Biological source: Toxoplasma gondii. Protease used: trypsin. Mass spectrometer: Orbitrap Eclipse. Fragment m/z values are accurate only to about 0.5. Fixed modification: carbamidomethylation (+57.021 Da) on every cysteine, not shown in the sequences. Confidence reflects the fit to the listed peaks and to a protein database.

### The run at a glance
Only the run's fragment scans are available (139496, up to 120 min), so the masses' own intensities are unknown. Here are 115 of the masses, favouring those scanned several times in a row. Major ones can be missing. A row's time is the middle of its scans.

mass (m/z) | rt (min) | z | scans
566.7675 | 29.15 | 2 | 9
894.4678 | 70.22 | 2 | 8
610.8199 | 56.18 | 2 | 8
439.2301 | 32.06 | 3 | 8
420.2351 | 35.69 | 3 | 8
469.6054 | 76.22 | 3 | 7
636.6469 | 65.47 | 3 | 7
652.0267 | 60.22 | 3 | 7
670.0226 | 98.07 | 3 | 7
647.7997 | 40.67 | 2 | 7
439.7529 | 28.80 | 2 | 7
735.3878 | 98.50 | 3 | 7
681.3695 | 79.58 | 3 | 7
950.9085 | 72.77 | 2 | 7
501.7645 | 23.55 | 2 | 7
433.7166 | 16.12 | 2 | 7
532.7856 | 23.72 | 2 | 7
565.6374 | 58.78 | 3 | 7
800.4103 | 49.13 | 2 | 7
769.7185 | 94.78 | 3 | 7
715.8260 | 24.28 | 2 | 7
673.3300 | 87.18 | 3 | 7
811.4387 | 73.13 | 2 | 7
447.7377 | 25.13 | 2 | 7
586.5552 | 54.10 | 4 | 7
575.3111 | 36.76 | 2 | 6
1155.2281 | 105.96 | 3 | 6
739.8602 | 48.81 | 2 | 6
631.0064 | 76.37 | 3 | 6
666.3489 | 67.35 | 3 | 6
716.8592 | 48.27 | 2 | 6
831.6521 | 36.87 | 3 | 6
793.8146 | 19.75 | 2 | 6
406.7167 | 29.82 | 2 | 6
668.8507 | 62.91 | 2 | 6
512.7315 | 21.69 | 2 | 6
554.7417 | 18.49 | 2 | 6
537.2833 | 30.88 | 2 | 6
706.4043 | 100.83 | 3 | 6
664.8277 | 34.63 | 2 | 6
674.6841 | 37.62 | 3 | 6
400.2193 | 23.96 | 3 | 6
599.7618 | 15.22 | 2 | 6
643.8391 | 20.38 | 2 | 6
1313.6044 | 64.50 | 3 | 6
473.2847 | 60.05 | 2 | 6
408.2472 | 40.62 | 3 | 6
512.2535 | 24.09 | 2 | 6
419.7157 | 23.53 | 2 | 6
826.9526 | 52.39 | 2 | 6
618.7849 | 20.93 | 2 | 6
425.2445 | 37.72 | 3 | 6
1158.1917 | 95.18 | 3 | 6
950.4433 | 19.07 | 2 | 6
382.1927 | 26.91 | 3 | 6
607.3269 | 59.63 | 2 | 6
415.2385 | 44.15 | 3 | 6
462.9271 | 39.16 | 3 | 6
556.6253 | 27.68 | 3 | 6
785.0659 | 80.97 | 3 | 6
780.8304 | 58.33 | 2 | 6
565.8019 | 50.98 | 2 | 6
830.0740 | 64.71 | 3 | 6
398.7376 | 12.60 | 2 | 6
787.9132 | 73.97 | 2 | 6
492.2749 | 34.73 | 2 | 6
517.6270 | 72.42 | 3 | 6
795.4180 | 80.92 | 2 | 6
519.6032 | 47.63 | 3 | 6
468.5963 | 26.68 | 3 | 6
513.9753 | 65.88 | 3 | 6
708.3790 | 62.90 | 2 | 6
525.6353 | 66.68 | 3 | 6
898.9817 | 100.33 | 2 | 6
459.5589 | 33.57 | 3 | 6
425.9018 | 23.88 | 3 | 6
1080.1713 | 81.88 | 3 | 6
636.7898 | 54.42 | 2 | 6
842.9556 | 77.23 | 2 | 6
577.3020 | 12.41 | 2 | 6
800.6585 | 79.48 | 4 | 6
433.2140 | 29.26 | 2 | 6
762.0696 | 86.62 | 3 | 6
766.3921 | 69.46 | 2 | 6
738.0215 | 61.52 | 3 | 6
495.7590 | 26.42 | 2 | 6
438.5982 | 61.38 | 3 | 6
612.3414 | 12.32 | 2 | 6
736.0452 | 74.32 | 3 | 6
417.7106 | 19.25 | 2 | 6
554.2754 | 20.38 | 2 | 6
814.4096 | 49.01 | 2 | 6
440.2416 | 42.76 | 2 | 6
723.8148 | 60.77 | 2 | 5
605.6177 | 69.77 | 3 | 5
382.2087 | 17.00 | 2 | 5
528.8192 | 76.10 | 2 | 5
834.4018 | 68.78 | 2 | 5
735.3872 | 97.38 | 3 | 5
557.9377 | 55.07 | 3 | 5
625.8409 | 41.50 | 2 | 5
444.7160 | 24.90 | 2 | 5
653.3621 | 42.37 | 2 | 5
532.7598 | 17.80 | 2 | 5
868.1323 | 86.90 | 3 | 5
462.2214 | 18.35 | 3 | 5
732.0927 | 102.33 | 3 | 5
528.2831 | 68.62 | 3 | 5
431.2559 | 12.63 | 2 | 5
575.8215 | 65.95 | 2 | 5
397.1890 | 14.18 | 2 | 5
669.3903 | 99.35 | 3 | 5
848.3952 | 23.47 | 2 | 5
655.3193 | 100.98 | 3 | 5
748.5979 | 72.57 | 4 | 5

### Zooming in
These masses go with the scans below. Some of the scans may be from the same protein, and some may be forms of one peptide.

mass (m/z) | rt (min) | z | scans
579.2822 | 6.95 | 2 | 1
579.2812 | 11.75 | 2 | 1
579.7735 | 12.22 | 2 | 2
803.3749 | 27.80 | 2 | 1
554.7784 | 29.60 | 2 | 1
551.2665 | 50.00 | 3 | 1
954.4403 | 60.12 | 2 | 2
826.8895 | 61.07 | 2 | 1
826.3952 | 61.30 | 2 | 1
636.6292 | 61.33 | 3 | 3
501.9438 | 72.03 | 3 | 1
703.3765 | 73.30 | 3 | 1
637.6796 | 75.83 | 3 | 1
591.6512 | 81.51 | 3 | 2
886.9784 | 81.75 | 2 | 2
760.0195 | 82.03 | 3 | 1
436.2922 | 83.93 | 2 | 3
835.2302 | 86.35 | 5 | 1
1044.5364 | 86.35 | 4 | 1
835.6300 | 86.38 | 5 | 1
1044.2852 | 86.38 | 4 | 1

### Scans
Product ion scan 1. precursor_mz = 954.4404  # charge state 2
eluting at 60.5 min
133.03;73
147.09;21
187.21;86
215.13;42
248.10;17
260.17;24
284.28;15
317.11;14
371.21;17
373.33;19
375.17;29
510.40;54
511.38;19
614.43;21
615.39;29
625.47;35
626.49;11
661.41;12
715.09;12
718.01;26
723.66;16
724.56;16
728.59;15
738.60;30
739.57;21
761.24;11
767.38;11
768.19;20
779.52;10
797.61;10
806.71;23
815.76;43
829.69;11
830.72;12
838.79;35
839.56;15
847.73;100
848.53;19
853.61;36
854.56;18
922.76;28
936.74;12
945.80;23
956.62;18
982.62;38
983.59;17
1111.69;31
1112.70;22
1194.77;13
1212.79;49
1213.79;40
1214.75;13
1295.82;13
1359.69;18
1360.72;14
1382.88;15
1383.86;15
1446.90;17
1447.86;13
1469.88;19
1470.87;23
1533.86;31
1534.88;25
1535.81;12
Annotation:
y14++	847.73
a2+	187.21
y4+	510.40
y10+	1212.79
b2+	215.13
y10+ iso1	1213.79
y8+	982.62
y7+	853.61
y5+	625.47
y13+	1533.86
y9+	1111.69
y6+	738.60
b3+	375.17
y13+ iso1	1534.88
y2+	260.17
precursor-H2O++	945.80
y9+ iso1	1112.70
y1+	147.09
y3+	373.33
y4+ iso1	511.38
y7+ iso1	854.56
y11+	1359.69
y12+	1446.90
y8+ iso1	983.59
y11+ iso1	1360.72
y12+ iso1	1447.86
y10-H2O+	1194.77
y5+ iso1	626.49
y13++	767.38
b7+	797.61
b7-H2O+	779.52
Interpretation: TLCSSM[Oxidation]TEEDIDHLIK
How sure: secure
Protein: Calmodulin (TGME49_305050, A0A125YT26)

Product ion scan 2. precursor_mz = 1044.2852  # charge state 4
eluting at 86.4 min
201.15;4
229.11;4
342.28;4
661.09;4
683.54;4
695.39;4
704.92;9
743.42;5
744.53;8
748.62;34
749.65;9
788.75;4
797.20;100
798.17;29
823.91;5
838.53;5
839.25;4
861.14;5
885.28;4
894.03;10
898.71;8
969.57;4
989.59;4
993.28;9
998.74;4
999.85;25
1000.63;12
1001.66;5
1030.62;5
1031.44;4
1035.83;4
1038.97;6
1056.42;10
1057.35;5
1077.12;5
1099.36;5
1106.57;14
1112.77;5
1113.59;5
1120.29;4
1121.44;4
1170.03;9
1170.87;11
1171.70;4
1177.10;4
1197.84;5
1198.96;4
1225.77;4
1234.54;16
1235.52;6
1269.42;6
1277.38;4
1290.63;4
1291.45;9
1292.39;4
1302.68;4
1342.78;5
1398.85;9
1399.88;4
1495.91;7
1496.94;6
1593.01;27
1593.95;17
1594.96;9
Annotation:
y15++	797.20
y14++	748.62
y15+	1593.01
b17++	999.85
y15+ iso1	1593.95
b21++	1234.54
b18++	1056.42
b15++	894.03
y13+	1398.85
b20++	1170.03
y14+	1495.91
y14+ iso1	1496.94
b19++	1112.77
b11+	1342.78
y6+	743.42
b2+	229.11
y13+ iso1	1399.88
b3+	342.28
a2+	201.15
b6-H2O+	695.39
Interpretation: DLIKDQYESIHPVM[Oxidation]TPNILDQIPPPSTLSAVGPNHYR selected as M+2
How sure: probable
Protein: DHHC zinc finger domain-containing protein (TGME49_293730, A0A125YY95)

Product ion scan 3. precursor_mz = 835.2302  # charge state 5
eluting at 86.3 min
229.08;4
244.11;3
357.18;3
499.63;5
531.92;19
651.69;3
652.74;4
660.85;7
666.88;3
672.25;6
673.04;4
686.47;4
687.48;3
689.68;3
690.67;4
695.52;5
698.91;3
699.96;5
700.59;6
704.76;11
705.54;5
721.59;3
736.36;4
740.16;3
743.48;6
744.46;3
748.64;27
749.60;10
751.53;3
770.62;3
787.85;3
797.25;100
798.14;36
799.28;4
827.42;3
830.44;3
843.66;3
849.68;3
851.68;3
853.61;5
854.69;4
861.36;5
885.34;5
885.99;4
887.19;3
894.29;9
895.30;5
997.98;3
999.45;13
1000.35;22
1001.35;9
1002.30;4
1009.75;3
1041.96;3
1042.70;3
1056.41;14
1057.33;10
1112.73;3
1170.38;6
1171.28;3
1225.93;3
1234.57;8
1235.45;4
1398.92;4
Annotation:
y15++	797.25
y14++	748.64
y9+	1000.35
b18++	1056.41
b17++	999.45
b18+++	704.76
b15++	894.29
y9+ iso1	1001.35
b21++	1234.57
b20++	1170.38
y6+	743.48
y5+	686.47
b2+	229.08
y6+ iso1	744.46
b19++	1112.73
Interpretation: DLIKDQYESIHPVM[Oxidation]TPNILDQIPPPSTLSAVGPNHYR
How sure: probable
Protein: DHHC zinc finger domain-containing protein (TGME49_293730, A0A125YY95)

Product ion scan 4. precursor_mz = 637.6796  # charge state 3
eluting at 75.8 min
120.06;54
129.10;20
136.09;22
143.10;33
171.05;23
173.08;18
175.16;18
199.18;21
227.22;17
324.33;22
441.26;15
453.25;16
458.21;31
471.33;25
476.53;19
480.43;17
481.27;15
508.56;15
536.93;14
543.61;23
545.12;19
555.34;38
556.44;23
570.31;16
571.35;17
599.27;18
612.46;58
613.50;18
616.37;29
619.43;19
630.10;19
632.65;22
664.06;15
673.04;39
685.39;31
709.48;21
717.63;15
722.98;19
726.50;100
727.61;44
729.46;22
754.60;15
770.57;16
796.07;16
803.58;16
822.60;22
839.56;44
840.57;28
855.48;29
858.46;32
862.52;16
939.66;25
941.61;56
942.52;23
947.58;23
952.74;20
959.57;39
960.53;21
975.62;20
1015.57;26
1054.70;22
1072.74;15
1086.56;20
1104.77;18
Annotation:
y7+	726.50
y6+	612.46
y8+	839.56
b8+	959.57
y5+	555.34
b7+	858.46
y4+	458.21
b5+	616.37
y8+ iso1	840.57
b8-H2O++	471.33
b6+	729.46
b3+	324.33
imm Y	136.09
y8-NH3+	822.60
b8+ iso1	960.53
y7-NH3+	709.48
y9+	952.74
y6+ iso1	613.50
b4++	227.22
b8++	480.43
b4+	453.25
b9+	1072.74
b9++	536.93
Interpretation: VSHEYLETLLNGPPTLK
How sure: secure
Protein: DHHC zinc finger domain-containing protein (TGME49_293730, A0A125YY95)

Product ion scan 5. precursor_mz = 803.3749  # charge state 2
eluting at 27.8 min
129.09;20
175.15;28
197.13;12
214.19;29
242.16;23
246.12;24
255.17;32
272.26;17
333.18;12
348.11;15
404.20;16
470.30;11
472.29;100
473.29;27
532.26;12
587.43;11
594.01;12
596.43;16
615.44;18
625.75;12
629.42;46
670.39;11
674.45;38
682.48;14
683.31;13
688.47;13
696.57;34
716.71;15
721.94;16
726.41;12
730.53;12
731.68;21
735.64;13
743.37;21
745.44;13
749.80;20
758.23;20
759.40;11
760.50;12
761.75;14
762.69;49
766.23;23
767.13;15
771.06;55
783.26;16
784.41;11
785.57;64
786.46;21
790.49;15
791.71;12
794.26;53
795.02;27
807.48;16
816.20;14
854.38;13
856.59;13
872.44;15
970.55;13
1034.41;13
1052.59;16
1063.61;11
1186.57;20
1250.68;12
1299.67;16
Annotation:
y4+	472.29
precursor-H2O++	794.26
a2+	214.19
y1+	175.15
y4+ iso1	473.29
y2+	246.12
b2+	242.16
y11++	682.48
b7-NH3+ or y7-NH3+	854.38
y8+	1034.41
y10+	1250.68
y10++	625.75
y5+	587.43
Interpretation: QLISEYHM[Oxidation]DPEAR selected as M+1
How sure: secure
Protein: DHHC zinc finger domain-containing protein (TGME49_293730, A0A125YY95)

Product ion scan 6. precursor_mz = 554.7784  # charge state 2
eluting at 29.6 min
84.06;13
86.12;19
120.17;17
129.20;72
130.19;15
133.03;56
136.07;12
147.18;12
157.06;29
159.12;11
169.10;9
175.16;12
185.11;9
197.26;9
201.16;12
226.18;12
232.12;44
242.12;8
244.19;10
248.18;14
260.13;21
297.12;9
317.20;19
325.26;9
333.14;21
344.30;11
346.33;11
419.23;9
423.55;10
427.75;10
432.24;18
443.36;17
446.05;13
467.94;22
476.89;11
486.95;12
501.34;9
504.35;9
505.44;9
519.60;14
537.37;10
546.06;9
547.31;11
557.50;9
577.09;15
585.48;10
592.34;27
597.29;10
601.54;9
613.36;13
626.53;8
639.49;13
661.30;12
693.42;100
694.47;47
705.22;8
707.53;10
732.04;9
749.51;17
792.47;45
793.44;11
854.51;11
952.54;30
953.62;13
Annotation:
y6+	693.42
a2+	129.20
y6+ iso1	694.47
y7+	792.47
y8+	952.54
b2+	157.06
y5+	592.34
b3+	317.20
imm L/I	86.12
y4+	432.24
y2+	248.18
y8+ iso1	953.62
y1+	147.18
y7+ iso1	793.44
y8++	476.89
precursor-H2O++	546.06
Interpretation: GVCVTCAITK
How sure: secure
Protein: DHHC zinc finger domain-containing protein (TGME49_293730, A0A125YY95)

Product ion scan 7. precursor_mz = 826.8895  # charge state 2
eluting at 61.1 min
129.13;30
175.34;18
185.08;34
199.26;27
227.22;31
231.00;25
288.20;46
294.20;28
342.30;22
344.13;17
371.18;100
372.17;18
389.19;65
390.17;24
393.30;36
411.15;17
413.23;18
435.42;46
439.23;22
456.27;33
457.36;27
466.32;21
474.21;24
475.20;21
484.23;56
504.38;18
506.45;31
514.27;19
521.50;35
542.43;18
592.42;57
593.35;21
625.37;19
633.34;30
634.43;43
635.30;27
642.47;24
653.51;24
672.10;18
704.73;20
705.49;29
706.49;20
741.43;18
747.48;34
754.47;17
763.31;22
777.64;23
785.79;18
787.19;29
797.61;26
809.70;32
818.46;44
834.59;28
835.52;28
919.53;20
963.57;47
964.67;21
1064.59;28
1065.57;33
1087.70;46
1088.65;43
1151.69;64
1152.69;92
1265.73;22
Annotation:
b4-H2O+	371.18
b4+	389.19
y10+	1151.69
y5+	592.42
b5-H2O+	484.23
y8+	963.57
b3+	288.20
y3+	393.30
y4+	521.50
y1-H2O+	129.13
y6+	705.49
y7+	834.59
y9+	1064.59
y2+	294.20
b4+ iso1	390.17
a5+	474.21
y5+ iso1	593.35
y8+ iso1	964.67
y4-NH3+	504.38
Interpretation: N[Deamidated]DGTISTEELAQVM[Oxidation]K
How sure: secure
Protein: Calmodulin (TGME49_305050, A0A125YT26)

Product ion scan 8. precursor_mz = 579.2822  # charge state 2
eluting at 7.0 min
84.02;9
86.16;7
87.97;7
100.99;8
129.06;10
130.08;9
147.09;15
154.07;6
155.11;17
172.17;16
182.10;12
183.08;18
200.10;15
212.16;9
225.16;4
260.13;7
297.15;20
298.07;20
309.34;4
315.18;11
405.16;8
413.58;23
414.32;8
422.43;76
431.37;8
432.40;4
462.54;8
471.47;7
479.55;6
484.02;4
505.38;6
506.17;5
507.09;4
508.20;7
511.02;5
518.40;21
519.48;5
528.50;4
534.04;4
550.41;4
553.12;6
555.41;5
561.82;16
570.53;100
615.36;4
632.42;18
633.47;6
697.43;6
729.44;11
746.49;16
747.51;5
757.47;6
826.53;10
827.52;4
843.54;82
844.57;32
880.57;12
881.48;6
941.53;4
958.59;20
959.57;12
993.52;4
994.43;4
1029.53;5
Annotation:
precursor-H2O++	570.53
y8+	843.54
y8++	422.43
y8+ iso1	844.57
y5+	518.40
y9+	958.59
b3-H2O+	297.15
y6+	632.42
b2-NH3+	183.08
y7+	746.49
a2+	172.17
y1+	147.09
b2+	200.10
y9+ iso1	959.57
b2-H2O+	182.10
b3+	315.18
y7-NH3+	729.44
y8-NH3+	826.53
y4+	431.37
y4-NH3+	414.32
imm L/I	86.16
y6+ iso1	633.47
y7+ iso1	747.51
y5+ iso1	519.48
y10+	1029.53
y9-NH3+	941.53
b10-H2O+	993.52
y6-NH3+	615.36
y8-NH3+ iso1	827.52
Interpretation: QADPNNSGNIK
How sure: secure
Protein: Calmodulin (TGME49_305050, A0A125YT26)

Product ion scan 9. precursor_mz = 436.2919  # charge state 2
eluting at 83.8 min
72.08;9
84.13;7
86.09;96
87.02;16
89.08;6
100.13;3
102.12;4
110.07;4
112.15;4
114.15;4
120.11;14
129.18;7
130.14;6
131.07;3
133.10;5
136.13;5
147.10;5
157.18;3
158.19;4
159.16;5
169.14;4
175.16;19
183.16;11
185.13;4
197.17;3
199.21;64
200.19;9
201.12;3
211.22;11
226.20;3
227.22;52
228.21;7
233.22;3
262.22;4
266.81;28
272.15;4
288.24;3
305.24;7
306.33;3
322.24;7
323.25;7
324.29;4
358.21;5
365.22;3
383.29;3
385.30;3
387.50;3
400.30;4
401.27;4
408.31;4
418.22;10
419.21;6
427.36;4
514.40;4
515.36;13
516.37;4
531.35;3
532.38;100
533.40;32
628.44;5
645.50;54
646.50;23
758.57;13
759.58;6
Annotation:
y4+	532.38
a2+	199.21
y5+	645.50
b2+	227.22
y4+ iso1	533.40
y4++	266.81
y5+ iso1	646.50
y1+	175.16
imm F	120.11
y6+	758.57
y4-NH3+	515.36
y3-NH3+	418.22
y2-NH3+	305.24
y6+ iso1	759.58
y5-NH3+	628.44
y4-NH3+ iso1	516.37
y1-NH3+	158.19
y4-H2O+	514.40
y1-H2O+	157.18
Interpretation: LLLPLFR
How sure: favoured

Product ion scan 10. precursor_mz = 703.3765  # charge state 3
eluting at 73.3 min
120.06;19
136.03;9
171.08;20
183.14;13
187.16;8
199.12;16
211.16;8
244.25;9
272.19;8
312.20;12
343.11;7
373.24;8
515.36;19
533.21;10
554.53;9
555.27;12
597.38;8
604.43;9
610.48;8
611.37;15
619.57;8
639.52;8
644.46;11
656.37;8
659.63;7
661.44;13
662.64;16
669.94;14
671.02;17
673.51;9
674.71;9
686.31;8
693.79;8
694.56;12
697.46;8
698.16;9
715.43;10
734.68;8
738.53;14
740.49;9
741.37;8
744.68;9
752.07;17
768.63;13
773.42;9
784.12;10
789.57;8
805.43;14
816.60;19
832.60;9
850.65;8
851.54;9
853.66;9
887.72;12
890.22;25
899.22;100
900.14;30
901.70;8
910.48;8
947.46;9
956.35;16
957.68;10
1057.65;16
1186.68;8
Annotation:
y17++	899.22
a2+	171.08
y8+	816.60
y5+	515.36
imm F	120.06
y11+	1057.65
b2+	199.12
y13++	662.64
b11++	611.37
y19+++	669.94
b3+	312.20
b10++	555.27
y6+	644.46
y7+	715.43
y16++	850.65
y12+	1186.68
a6+	656.37
Interpretation: TPLPFQTHEGLATAELVAGR
How sure: secure
Protein: DHHC zinc finger domain-containing protein (TGME49_293730, A0A125YY95)

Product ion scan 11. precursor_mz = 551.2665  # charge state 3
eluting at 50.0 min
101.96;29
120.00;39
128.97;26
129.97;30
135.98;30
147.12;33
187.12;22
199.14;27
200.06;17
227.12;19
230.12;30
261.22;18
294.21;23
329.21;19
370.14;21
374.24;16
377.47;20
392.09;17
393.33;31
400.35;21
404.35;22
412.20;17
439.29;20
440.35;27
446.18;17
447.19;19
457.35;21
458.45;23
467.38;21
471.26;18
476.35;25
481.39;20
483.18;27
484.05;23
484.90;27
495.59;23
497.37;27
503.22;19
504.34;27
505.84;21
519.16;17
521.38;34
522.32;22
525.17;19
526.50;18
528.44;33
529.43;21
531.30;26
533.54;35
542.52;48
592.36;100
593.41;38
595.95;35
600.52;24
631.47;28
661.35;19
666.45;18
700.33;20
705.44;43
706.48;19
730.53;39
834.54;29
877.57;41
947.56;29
Against scan 7, this peptide measures about 0.99 Da lighter. The peaks in common include scan 7's y2+, y3+, y4+, y5+, y6+ and y7+.
Annotation:
y5+	592.36
y6+	705.44
y5+ iso1	593.41
y4+	521.38
y1+	147.12
y3+	393.33
b2+	230.12
y7+	834.54
b9+	947.56
y4-NH3+	504.34
y2+	294.21
y6+ iso1	706.48
y4++	261.22
Interpretation: NDGTISTEELAQVM[Oxidation]K
How sure: secure
Protein: Calmodulin (TGME49_305050, A0A125YT26)

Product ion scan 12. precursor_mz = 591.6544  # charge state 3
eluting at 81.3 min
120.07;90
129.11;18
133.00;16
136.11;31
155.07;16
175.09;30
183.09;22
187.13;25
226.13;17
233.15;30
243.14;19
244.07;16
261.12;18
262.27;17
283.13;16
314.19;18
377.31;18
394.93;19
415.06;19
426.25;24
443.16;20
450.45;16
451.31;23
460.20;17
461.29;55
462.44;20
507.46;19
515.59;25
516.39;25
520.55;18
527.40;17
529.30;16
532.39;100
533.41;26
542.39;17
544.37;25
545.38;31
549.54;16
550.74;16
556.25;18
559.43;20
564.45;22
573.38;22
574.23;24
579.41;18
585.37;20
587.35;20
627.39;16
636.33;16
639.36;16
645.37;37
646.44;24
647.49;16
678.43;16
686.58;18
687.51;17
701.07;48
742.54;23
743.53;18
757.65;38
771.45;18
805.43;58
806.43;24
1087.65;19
Annotation:
y5+	532.39
imm F	120.07
y7+	805.43
y4+	461.29
y6+	645.37
y1+	175.09
a2+	233.15
y5+ iso1	533.41
y10++	544.37
y7+ iso1	806.43
y4+ iso1	462.44
a5+	559.43
b5+	587.35
y10+	1087.65
b2-H2O+	243.14
b2+	261.12
b6+	686.58
y6-H2O+	627.39
Interpretation: FLVNLVGPQCLAAQSR
How sure: secure
Protein: DHHC zinc finger domain-containing protein (TGME49_293730, A0A125YY95)

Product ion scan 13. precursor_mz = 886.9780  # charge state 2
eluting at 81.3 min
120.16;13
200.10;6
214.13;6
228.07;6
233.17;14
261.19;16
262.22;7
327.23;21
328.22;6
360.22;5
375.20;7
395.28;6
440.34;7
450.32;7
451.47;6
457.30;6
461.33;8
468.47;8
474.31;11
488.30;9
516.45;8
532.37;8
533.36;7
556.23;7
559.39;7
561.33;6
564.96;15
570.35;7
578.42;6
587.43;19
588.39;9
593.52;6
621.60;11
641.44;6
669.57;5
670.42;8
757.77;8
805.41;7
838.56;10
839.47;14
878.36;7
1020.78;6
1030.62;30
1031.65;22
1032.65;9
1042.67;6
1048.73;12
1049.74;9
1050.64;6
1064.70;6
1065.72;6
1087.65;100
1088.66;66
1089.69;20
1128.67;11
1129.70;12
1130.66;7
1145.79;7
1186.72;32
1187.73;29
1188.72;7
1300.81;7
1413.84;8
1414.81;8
The same neutral mass as scan 12, in a different charge state and at about the same time. Recurring here: scan 12's b2+, b5+, y4+, y5+, y7+ and y10+.
Annotation:
y10+	1087.65
y10+ iso1	1088.66
y11+	1186.72
y9+	1030.62
y11+ iso1	1187.73
y9+ iso1	1031.65
b5+	587.43
b2+	261.19
a2+	233.17
b10+	1128.67
b4+	474.31
b5+ iso1	588.39
y4+	461.33
y13+	1413.84
y13+ iso1	1414.81
y5+	532.37
a5+	559.39
y7+	805.41
b5-NH3+	570.35
y2+	262.22
b4-NH3+	457.30
y12-H2O++	641.44
b3+	360.22
b6-NH3+	669.57
Interpretation: FLVNLVGPQCLAAQSR
How sure: secure
Protein: DHHC zinc finger domain-containing protein (TGME49_293730, A0A125YY95)

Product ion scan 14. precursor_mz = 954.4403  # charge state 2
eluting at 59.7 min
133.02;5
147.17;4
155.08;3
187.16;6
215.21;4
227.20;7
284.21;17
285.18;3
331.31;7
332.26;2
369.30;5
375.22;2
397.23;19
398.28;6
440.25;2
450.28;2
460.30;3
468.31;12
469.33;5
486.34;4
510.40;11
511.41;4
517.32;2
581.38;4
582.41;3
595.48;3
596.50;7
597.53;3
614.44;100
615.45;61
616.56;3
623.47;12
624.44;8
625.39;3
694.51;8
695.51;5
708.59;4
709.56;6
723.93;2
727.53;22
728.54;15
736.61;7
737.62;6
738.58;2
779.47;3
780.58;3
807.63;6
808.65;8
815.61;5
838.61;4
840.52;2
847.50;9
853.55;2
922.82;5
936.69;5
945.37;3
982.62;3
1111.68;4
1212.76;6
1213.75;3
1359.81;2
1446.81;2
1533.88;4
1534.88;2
The same precursor as scan 1. Shared peaks include scan 1's y7+, y8+, y9+, y10+, y11+, y12+, y13+ and y14++.
Annotation:
y4+	510.40
y14++	847.50
a2+	187.16
y10+	1212.76
y9+	1111.68
y1+	147.17
y4+ iso1	511.41
y13+	1533.88
b2+	215.21
y10+ iso1	1213.75
y8+	982.62
b7-H2O+	779.47
b3+	375.22
y11+	1359.81
y13+ iso1	1534.88
y12++	723.93
y7+	853.55
y12+	1446.81
Interpretation: TLCSSM[Oxidation]TEEDIDHLIK
How sure: probable
Protein: Calmodulin (TGME49_305050, A0A125YT26)

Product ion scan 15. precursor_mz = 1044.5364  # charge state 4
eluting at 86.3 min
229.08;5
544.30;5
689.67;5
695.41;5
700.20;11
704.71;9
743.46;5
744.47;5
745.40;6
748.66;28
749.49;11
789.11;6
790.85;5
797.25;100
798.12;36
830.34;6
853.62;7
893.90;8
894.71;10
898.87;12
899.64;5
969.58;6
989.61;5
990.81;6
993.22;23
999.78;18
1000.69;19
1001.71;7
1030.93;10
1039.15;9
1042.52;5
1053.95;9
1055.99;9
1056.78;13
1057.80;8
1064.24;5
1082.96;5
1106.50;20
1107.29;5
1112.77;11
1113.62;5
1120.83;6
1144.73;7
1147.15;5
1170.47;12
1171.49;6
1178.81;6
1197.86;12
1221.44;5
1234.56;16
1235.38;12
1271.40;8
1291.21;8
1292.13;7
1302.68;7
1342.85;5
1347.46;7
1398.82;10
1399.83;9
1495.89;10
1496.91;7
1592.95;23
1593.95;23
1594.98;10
Annotation:
y15++	797.25
y14++	748.66
y15+	1592.95
y15+ iso1	1593.95
y9+	1000.69
b17++	999.78
b21++	1234.56
b20++	1170.47
b19++	1112.77
y13++	700.20
y13+	1398.82
y14+	1495.89
b18+++	704.71
y13+ iso1	1399.83
b18++	1055.99
y16++	853.62
y14+ iso1	1496.91
y9+ iso1	1001.71
b11+	1342.85
y6+	743.46
b2+	229.08
b6-H2O+	695.41
Interpretation: DLIKDQYESIHPVM[Oxidation]TPNILDQIPPPSTLSAVGPNHYR selected as M+3
How sure: favoured
Not ruled out: DLIKDQYESIHPVM[Oxidation]TPN[Deamidated]ILDQIPPPSTLSAVGPNHYR selected as M+2 - outside chance
Either deamidation, or the instrument picked a heavier isotope.
Protein: DHHC zinc finger domain-containing protein (TGME49_293730, A0A125YY95)

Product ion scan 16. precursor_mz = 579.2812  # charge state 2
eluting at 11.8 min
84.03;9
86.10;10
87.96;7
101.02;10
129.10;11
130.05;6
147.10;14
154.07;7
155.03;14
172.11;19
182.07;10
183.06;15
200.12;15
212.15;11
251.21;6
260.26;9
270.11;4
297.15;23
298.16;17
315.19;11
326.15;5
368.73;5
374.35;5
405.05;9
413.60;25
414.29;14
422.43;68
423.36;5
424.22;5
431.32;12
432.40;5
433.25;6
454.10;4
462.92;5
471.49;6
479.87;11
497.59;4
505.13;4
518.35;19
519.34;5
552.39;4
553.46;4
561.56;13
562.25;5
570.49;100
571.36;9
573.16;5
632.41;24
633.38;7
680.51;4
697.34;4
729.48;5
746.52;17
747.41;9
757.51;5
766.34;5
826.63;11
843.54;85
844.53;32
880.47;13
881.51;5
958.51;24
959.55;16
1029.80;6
The same precursor as scan 8, but 5 min later. Shared peaks include scan 8's y1+, y4+, y5+, y6+, y7+, y8+, y8++ and y9+.
Annotation:
precursor-H2O++	570.49
y8+	843.54
y8++	422.43
y8+ iso1	844.53
y6+	632.41
y9+	958.51
b3-H2O+	297.15
y5+	518.35
a2+	172.11
y7+	746.52
y9+ iso1	959.55
b2+	200.12
b2-NH3+	183.06
y4-NH3+	414.29
y1+	147.10
b9-H2O+	880.47
y4+	431.32
b3+	315.19
y1-H2O+	129.10
y9++	479.87
b2-H2O+	182.07
imm L/I	86.10
a1+	101.02
y7+ iso1	747.41
y2+	260.26
y6+ iso1	633.38
y3+	374.35
y7-NH3+	729.48
b8-H2O+	766.34
y5+ iso1	519.34
Interpretation: QADPNNSGNIK
How sure: secure
Protein: Calmodulin (TGME49_305050, A0A125YT26)

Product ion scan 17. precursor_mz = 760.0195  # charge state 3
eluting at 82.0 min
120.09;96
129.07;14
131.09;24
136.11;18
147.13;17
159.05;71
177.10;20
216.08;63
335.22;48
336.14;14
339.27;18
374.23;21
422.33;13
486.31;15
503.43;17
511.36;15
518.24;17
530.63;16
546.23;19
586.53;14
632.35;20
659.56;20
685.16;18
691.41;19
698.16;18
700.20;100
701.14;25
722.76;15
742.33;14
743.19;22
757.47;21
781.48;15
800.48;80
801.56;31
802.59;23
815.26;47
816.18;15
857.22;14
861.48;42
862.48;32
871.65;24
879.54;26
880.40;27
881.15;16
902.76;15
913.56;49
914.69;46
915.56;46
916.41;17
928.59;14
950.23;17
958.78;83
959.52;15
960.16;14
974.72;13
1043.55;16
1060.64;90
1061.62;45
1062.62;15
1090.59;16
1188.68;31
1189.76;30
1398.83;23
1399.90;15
Annotation:
y12++	700.20
imm F	120.09
y9+	1060.64
y17++	958.78
y7+	800.48
b2+ or y3++	159.05
b3+	216.08
y8+	913.56
a4+	335.22
y14++	815.26
y9+ iso1	1061.62
y10+	1188.68
y7+ iso1	801.56
b9+	880.40
y15++	879.54
a2+	131.09
y12+	1398.83
y13++	757.47
y4+	374.23
b7-H2O+	632.35
b11++	546.23
y1+	147.13
b11+	1090.59
y9-NH3+	1043.55
y12+ iso1	1399.90
y5+	511.36
a5+	422.33
Interpretation: TGGFSAEDDPLQFLCEHGAVK
How sure: secure
Protein: DHHC zinc finger domain-containing protein (TGME49_293730, A0A125YY95)

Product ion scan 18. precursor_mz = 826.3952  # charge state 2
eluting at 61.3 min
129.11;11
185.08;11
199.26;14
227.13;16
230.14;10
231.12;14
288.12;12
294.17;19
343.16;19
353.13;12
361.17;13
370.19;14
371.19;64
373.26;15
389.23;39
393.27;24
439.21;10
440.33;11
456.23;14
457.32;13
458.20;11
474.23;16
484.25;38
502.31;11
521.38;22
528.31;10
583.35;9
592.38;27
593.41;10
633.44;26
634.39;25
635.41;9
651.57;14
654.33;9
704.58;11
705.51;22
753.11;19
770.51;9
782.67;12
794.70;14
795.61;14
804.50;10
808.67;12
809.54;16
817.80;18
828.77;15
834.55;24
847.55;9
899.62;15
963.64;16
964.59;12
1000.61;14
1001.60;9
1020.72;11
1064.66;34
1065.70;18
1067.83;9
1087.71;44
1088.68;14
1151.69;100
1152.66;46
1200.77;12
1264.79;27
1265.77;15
The same neutral mass as scan 11, in a different charge state, but 11 min later. The peaks in common include scan 11's b2+, y2+, y3+, y4+, y5+, y6+ and y7+.
Annotation:
y10+	1151.69
b4-NH3+	371.19
y10+ iso1	1152.66
b5-NH3+	484.25
y9+	1064.66
y5+	592.38
y11+	1264.79
y3+	393.27
y7+	834.55
y4+	521.38
y6+	705.51
y2+	294.17
y9+ iso1	1065.70
y8+	963.64
y11+ iso1	1265.77
b4-H2O+	370.19
y8+ iso1	964.59
y1-H2O+	129.11
y5+ iso1	593.41
b2+	230.14
Interpretation: NDGTISTEELAQVM[Oxidation]K
How sure: secure
Protein: Calmodulin (TGME49_305050, A0A125YT26)

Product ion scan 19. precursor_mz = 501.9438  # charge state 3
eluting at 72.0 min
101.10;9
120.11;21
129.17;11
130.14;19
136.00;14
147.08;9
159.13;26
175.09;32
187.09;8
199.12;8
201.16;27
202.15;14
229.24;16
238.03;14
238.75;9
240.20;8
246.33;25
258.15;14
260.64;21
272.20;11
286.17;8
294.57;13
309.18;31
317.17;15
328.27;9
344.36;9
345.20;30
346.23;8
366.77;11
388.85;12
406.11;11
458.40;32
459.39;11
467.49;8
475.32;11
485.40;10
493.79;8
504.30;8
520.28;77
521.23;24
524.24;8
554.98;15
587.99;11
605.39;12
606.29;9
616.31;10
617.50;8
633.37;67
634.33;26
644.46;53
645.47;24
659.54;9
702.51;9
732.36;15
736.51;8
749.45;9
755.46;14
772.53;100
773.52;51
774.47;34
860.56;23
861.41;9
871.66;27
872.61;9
Annotation:
y6+	772.53
b5+	520.28
b6+	633.37
y5+	644.46
y6+ iso1	773.52
y1+	175.09
y4+	458.40
b3+	309.18
y3+	345.20
y7+	871.66
b6+ iso1	634.33
imm W	159.13
y2+	246.33
b5+ iso1	521.23
y5+ iso1	645.47
b8+	860.56
b5++	260.64
b7+	732.36
b6++	317.17
y4+ iso1	459.39
b4+	406.11
b7++	366.77
y7+ iso1	872.61
b8+ iso1	861.41
y3-NH3+	328.27
b9++	524.24
Interpretation: HGNPNIVQWLVAR
How sure: secure
Protein: DHHC zinc finger domain-containing protein (TGME49_293730, A0A125YY95)

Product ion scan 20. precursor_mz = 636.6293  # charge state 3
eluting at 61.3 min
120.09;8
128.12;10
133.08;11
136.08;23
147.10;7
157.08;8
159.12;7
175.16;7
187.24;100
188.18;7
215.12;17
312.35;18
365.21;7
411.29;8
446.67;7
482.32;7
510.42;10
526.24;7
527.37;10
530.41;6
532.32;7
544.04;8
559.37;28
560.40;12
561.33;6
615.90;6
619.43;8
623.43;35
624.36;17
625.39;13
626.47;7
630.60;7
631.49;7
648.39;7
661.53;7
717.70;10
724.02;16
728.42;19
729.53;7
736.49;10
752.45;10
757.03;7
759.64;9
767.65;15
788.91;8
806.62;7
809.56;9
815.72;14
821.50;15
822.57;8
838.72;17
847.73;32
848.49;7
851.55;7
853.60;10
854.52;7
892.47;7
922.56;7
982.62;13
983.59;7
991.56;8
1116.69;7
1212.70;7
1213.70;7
The same neutral mass as scan 14, in a different charge state, but 2 min later. The peaks in common include scan 14's b2+, y1+, y4+, y7+, y8+, y10+, y12++ and y14++.
Annotation:
a2+	187.24
y14++	847.73
b2+	215.12
y12++	724.02
y13++	767.65
y5+	625.39
y8+	982.62
y7+	853.60
y4+	510.42
b13-H2O++	759.64
y10+	1212.70
y5+ iso1	626.47
y1+	147.10
y10+ iso1	1213.70
y7+ iso1	854.52
y8+ iso1	983.59
Interpretation: TLCSSM[Oxidation]TEEDIDHLIK
How sure: secure
Protein: Calmodulin (TGME49_305050, A0A125YT26)

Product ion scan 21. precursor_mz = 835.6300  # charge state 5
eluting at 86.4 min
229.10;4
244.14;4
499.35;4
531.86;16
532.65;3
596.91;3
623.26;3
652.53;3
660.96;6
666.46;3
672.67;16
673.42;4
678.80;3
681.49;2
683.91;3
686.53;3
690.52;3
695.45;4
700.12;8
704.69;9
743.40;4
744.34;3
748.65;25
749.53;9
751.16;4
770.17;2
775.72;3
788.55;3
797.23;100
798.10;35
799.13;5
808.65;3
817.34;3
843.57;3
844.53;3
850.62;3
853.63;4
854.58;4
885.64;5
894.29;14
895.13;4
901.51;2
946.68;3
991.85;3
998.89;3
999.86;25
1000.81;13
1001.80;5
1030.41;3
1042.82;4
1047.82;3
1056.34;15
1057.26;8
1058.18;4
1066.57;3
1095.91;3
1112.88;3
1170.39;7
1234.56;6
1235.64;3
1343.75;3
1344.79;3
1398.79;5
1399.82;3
Annotation:
y15++	797.23
b17++	999.86
y14++	748.65
b18++	1056.34
b15++	894.29
b18+++	704.69
y13++	700.12
b20++	1170.39
y13+	1398.79
y6+	743.40
b2+	229.10
b6-H2O+	695.45
y13+ iso1	1399.82
b14++	843.57
y5+	686.53
Interpretation: DLIKDQYESIHPVM[Oxidation]TPNILDQIPPPSTLSAVGPNHYR selected as M+2
How sure: favoured
Not ruled out: DLIKDQYESIHPVM[Oxidation]TPN[Deamidated]ILDQIPPPSTLSAVGPNHYR selected as M+1 - outside chance
Either deamidation, or the instrument picked a heavier isotope.
Protein: DHHC zinc finger domain-containing protein (TGME49_293730, A0A125YY95)

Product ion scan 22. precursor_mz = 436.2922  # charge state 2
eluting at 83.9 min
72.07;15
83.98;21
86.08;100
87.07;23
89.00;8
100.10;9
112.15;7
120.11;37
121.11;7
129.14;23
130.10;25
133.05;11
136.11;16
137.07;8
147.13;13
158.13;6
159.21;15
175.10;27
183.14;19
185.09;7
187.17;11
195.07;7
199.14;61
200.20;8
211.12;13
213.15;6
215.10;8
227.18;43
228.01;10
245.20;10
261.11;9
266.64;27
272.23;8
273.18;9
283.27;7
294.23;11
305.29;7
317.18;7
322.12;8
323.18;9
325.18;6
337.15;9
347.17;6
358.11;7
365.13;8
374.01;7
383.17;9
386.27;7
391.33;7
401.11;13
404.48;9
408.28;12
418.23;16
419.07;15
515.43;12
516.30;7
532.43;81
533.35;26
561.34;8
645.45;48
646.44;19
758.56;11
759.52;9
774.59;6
Annotation:
y4+	532.43
a2+	199.14
y5+	645.45
b2+	227.18
imm F	120.11
y1+	175.10
y4++	266.64
y4+ iso1	533.35
y5+ iso1	646.44
y3-NH3+	418.23
y6+	758.56
y5++ or b3-NH3+	323.18
y2-NH3+	305.29
y1-NH3+	158.13
Interpretation: LLLPLFR
How sure: favoured

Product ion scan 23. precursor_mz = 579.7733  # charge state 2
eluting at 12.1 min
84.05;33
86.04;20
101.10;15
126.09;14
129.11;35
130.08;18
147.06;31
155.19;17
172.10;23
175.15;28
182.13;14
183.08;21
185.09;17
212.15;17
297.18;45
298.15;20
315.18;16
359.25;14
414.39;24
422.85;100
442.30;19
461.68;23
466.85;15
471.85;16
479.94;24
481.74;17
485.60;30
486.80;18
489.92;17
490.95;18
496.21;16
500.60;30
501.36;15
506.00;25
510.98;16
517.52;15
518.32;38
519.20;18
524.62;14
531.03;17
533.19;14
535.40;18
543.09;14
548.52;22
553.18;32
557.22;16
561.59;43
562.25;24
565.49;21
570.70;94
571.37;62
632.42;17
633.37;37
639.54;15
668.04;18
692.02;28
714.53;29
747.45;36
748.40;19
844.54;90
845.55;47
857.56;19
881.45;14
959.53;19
Against scan 8, this peptide measures about 0.98 Da heavier. Shared peaks include that scan's b3+, y1+, y5+ and y8++.
Annotation:
y8++	422.85
precursor-H2O++	570.70
y8+	844.54
y8+ iso1	845.55
b3-H2O+	297.18
y5+	518.32
y6+	633.37
y7+	747.45
y1-H2O+	129.11
y1+	147.06
a2+	172.10
b2-NH3+	183.08
imm L/I	86.04
y9+	959.53
y7+ iso1	748.40
b3+	315.18
a1+	101.10
b9-H2O+	881.45
b2-H2O+	182.13
Interpretation: QADPNN[Deamidated]SGNIK
How sure: favoured
Not ruled out: QADPN[Deamidated]NSGNIK - outside chance; QADPNNSGN[Deamidated]IK - outside chance
Positional isomers that this scan does not fully resolve.
Protein: Calmodulin (TGME49_305050, A0A125YT26)

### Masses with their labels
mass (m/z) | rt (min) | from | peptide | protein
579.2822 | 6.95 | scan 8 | QADPNNSGNIK | Calmodulin (A0A125YT26)
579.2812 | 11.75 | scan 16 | QADPNNSGNIK | Calmodulin (A0A125YT26)
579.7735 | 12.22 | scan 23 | QADPNN[Deamidated]SGNIK (site uncertain) | Calmodulin (A0A125YT26)
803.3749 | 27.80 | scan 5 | QLISEYHM[Oxidation]DPEAR selected as M+1 | DHHC zinc finger domain-containing protein (A0A125YY95)
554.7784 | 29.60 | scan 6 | GVCVTCAITK | DHHC zinc finger domain-containing protein (A0A125YY95)
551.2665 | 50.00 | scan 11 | NDGTISTEELAQVM[Oxidation]K | Calmodulin (A0A125YT26)
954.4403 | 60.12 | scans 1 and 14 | TLCSSM[Oxidation]TEEDIDHLIK | Calmodulin (A0A125YT26)
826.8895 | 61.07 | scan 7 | N[Deamidated]DGTISTEELAQVM[Oxidation]K | Calmodulin (A0A125YT26)
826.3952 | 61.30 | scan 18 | NDGTISTEELAQVM[Oxidation]K | Calmodulin (A0A125YT26)
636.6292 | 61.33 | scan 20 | TLCSSM[Oxidation]TEEDIDHLIK | Calmodulin (A0A125YT26)
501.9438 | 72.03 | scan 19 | HGNPNIVQWLVAR | DHHC zinc finger domain-containing protein (A0A125YY95)
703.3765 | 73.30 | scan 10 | TPLPFQTHEGLATAELVAGR | DHHC zinc finger domain-containing protein (A0A125YY95)
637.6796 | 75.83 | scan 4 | VSHEYLETLLNGPPTLK | DHHC zinc finger domain-containing protein (A0A125YY95)
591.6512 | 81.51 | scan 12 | FLVNLVGPQCLAAQSR | DHHC zinc finger domain-containing protein (A0A125YY95)
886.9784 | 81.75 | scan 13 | FLVNLVGPQCLAAQSR | DHHC zinc finger domain-containing protein (A0A125YY95)
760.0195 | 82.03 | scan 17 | TGGFSAEDDPLQFLCEHGAVK | DHHC zinc finger domain-containing protein (A0A125YY95)
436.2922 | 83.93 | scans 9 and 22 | LLLPLFR (uncertain) | -
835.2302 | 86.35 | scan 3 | DLIKDQYESIHPVM[Oxidation]TPNILDQIPPPSTLSAVGPNHYR | DHHC zinc finger domain-containing protein (A0A125YY95)
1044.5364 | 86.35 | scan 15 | DLIKDQYESIHPVM[Oxidation]TPNILDQIPPPSTLSAVGPNHYR selected as M+3 (uncertain) | DHHC zinc finger domain-containing protein (A0A125YY95)
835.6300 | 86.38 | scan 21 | DLIKDQYESIHPVM[Oxidation]TPNILDQIPPPSTLSAVGPNHYR selected as M+2 (uncertain) | DHHC zinc finger domain-containing protein (A0A125YY95)
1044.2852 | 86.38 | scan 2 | DLIKDQYESIHPVM[Oxidation]TPNILDQIPPPSTLSAVGPNHYR selected as M+2 | DHHC zinc finger domain-containing protein (A0A125YY95)

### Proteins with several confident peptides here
- Scans 1, 7, 8, 11, 14, 16, 18, 20 and 23: 3 peptides of Calmodulin (TGME49_305050, A0A125YT26). These scans cover residues 83-124 of its 133 residues.
- Scans 2, 3, 4, 5, 6, 10, 12, 13, 15, 17, 19 and 21: 8 peptides of DHHC zinc finger domain-containing protein (TGME49_293730, A0A125YY95). These scans cover residues 175-187, 210-225, 277-289, 311-331, 462-498, 519-538 and 571-597 of its 971 residues.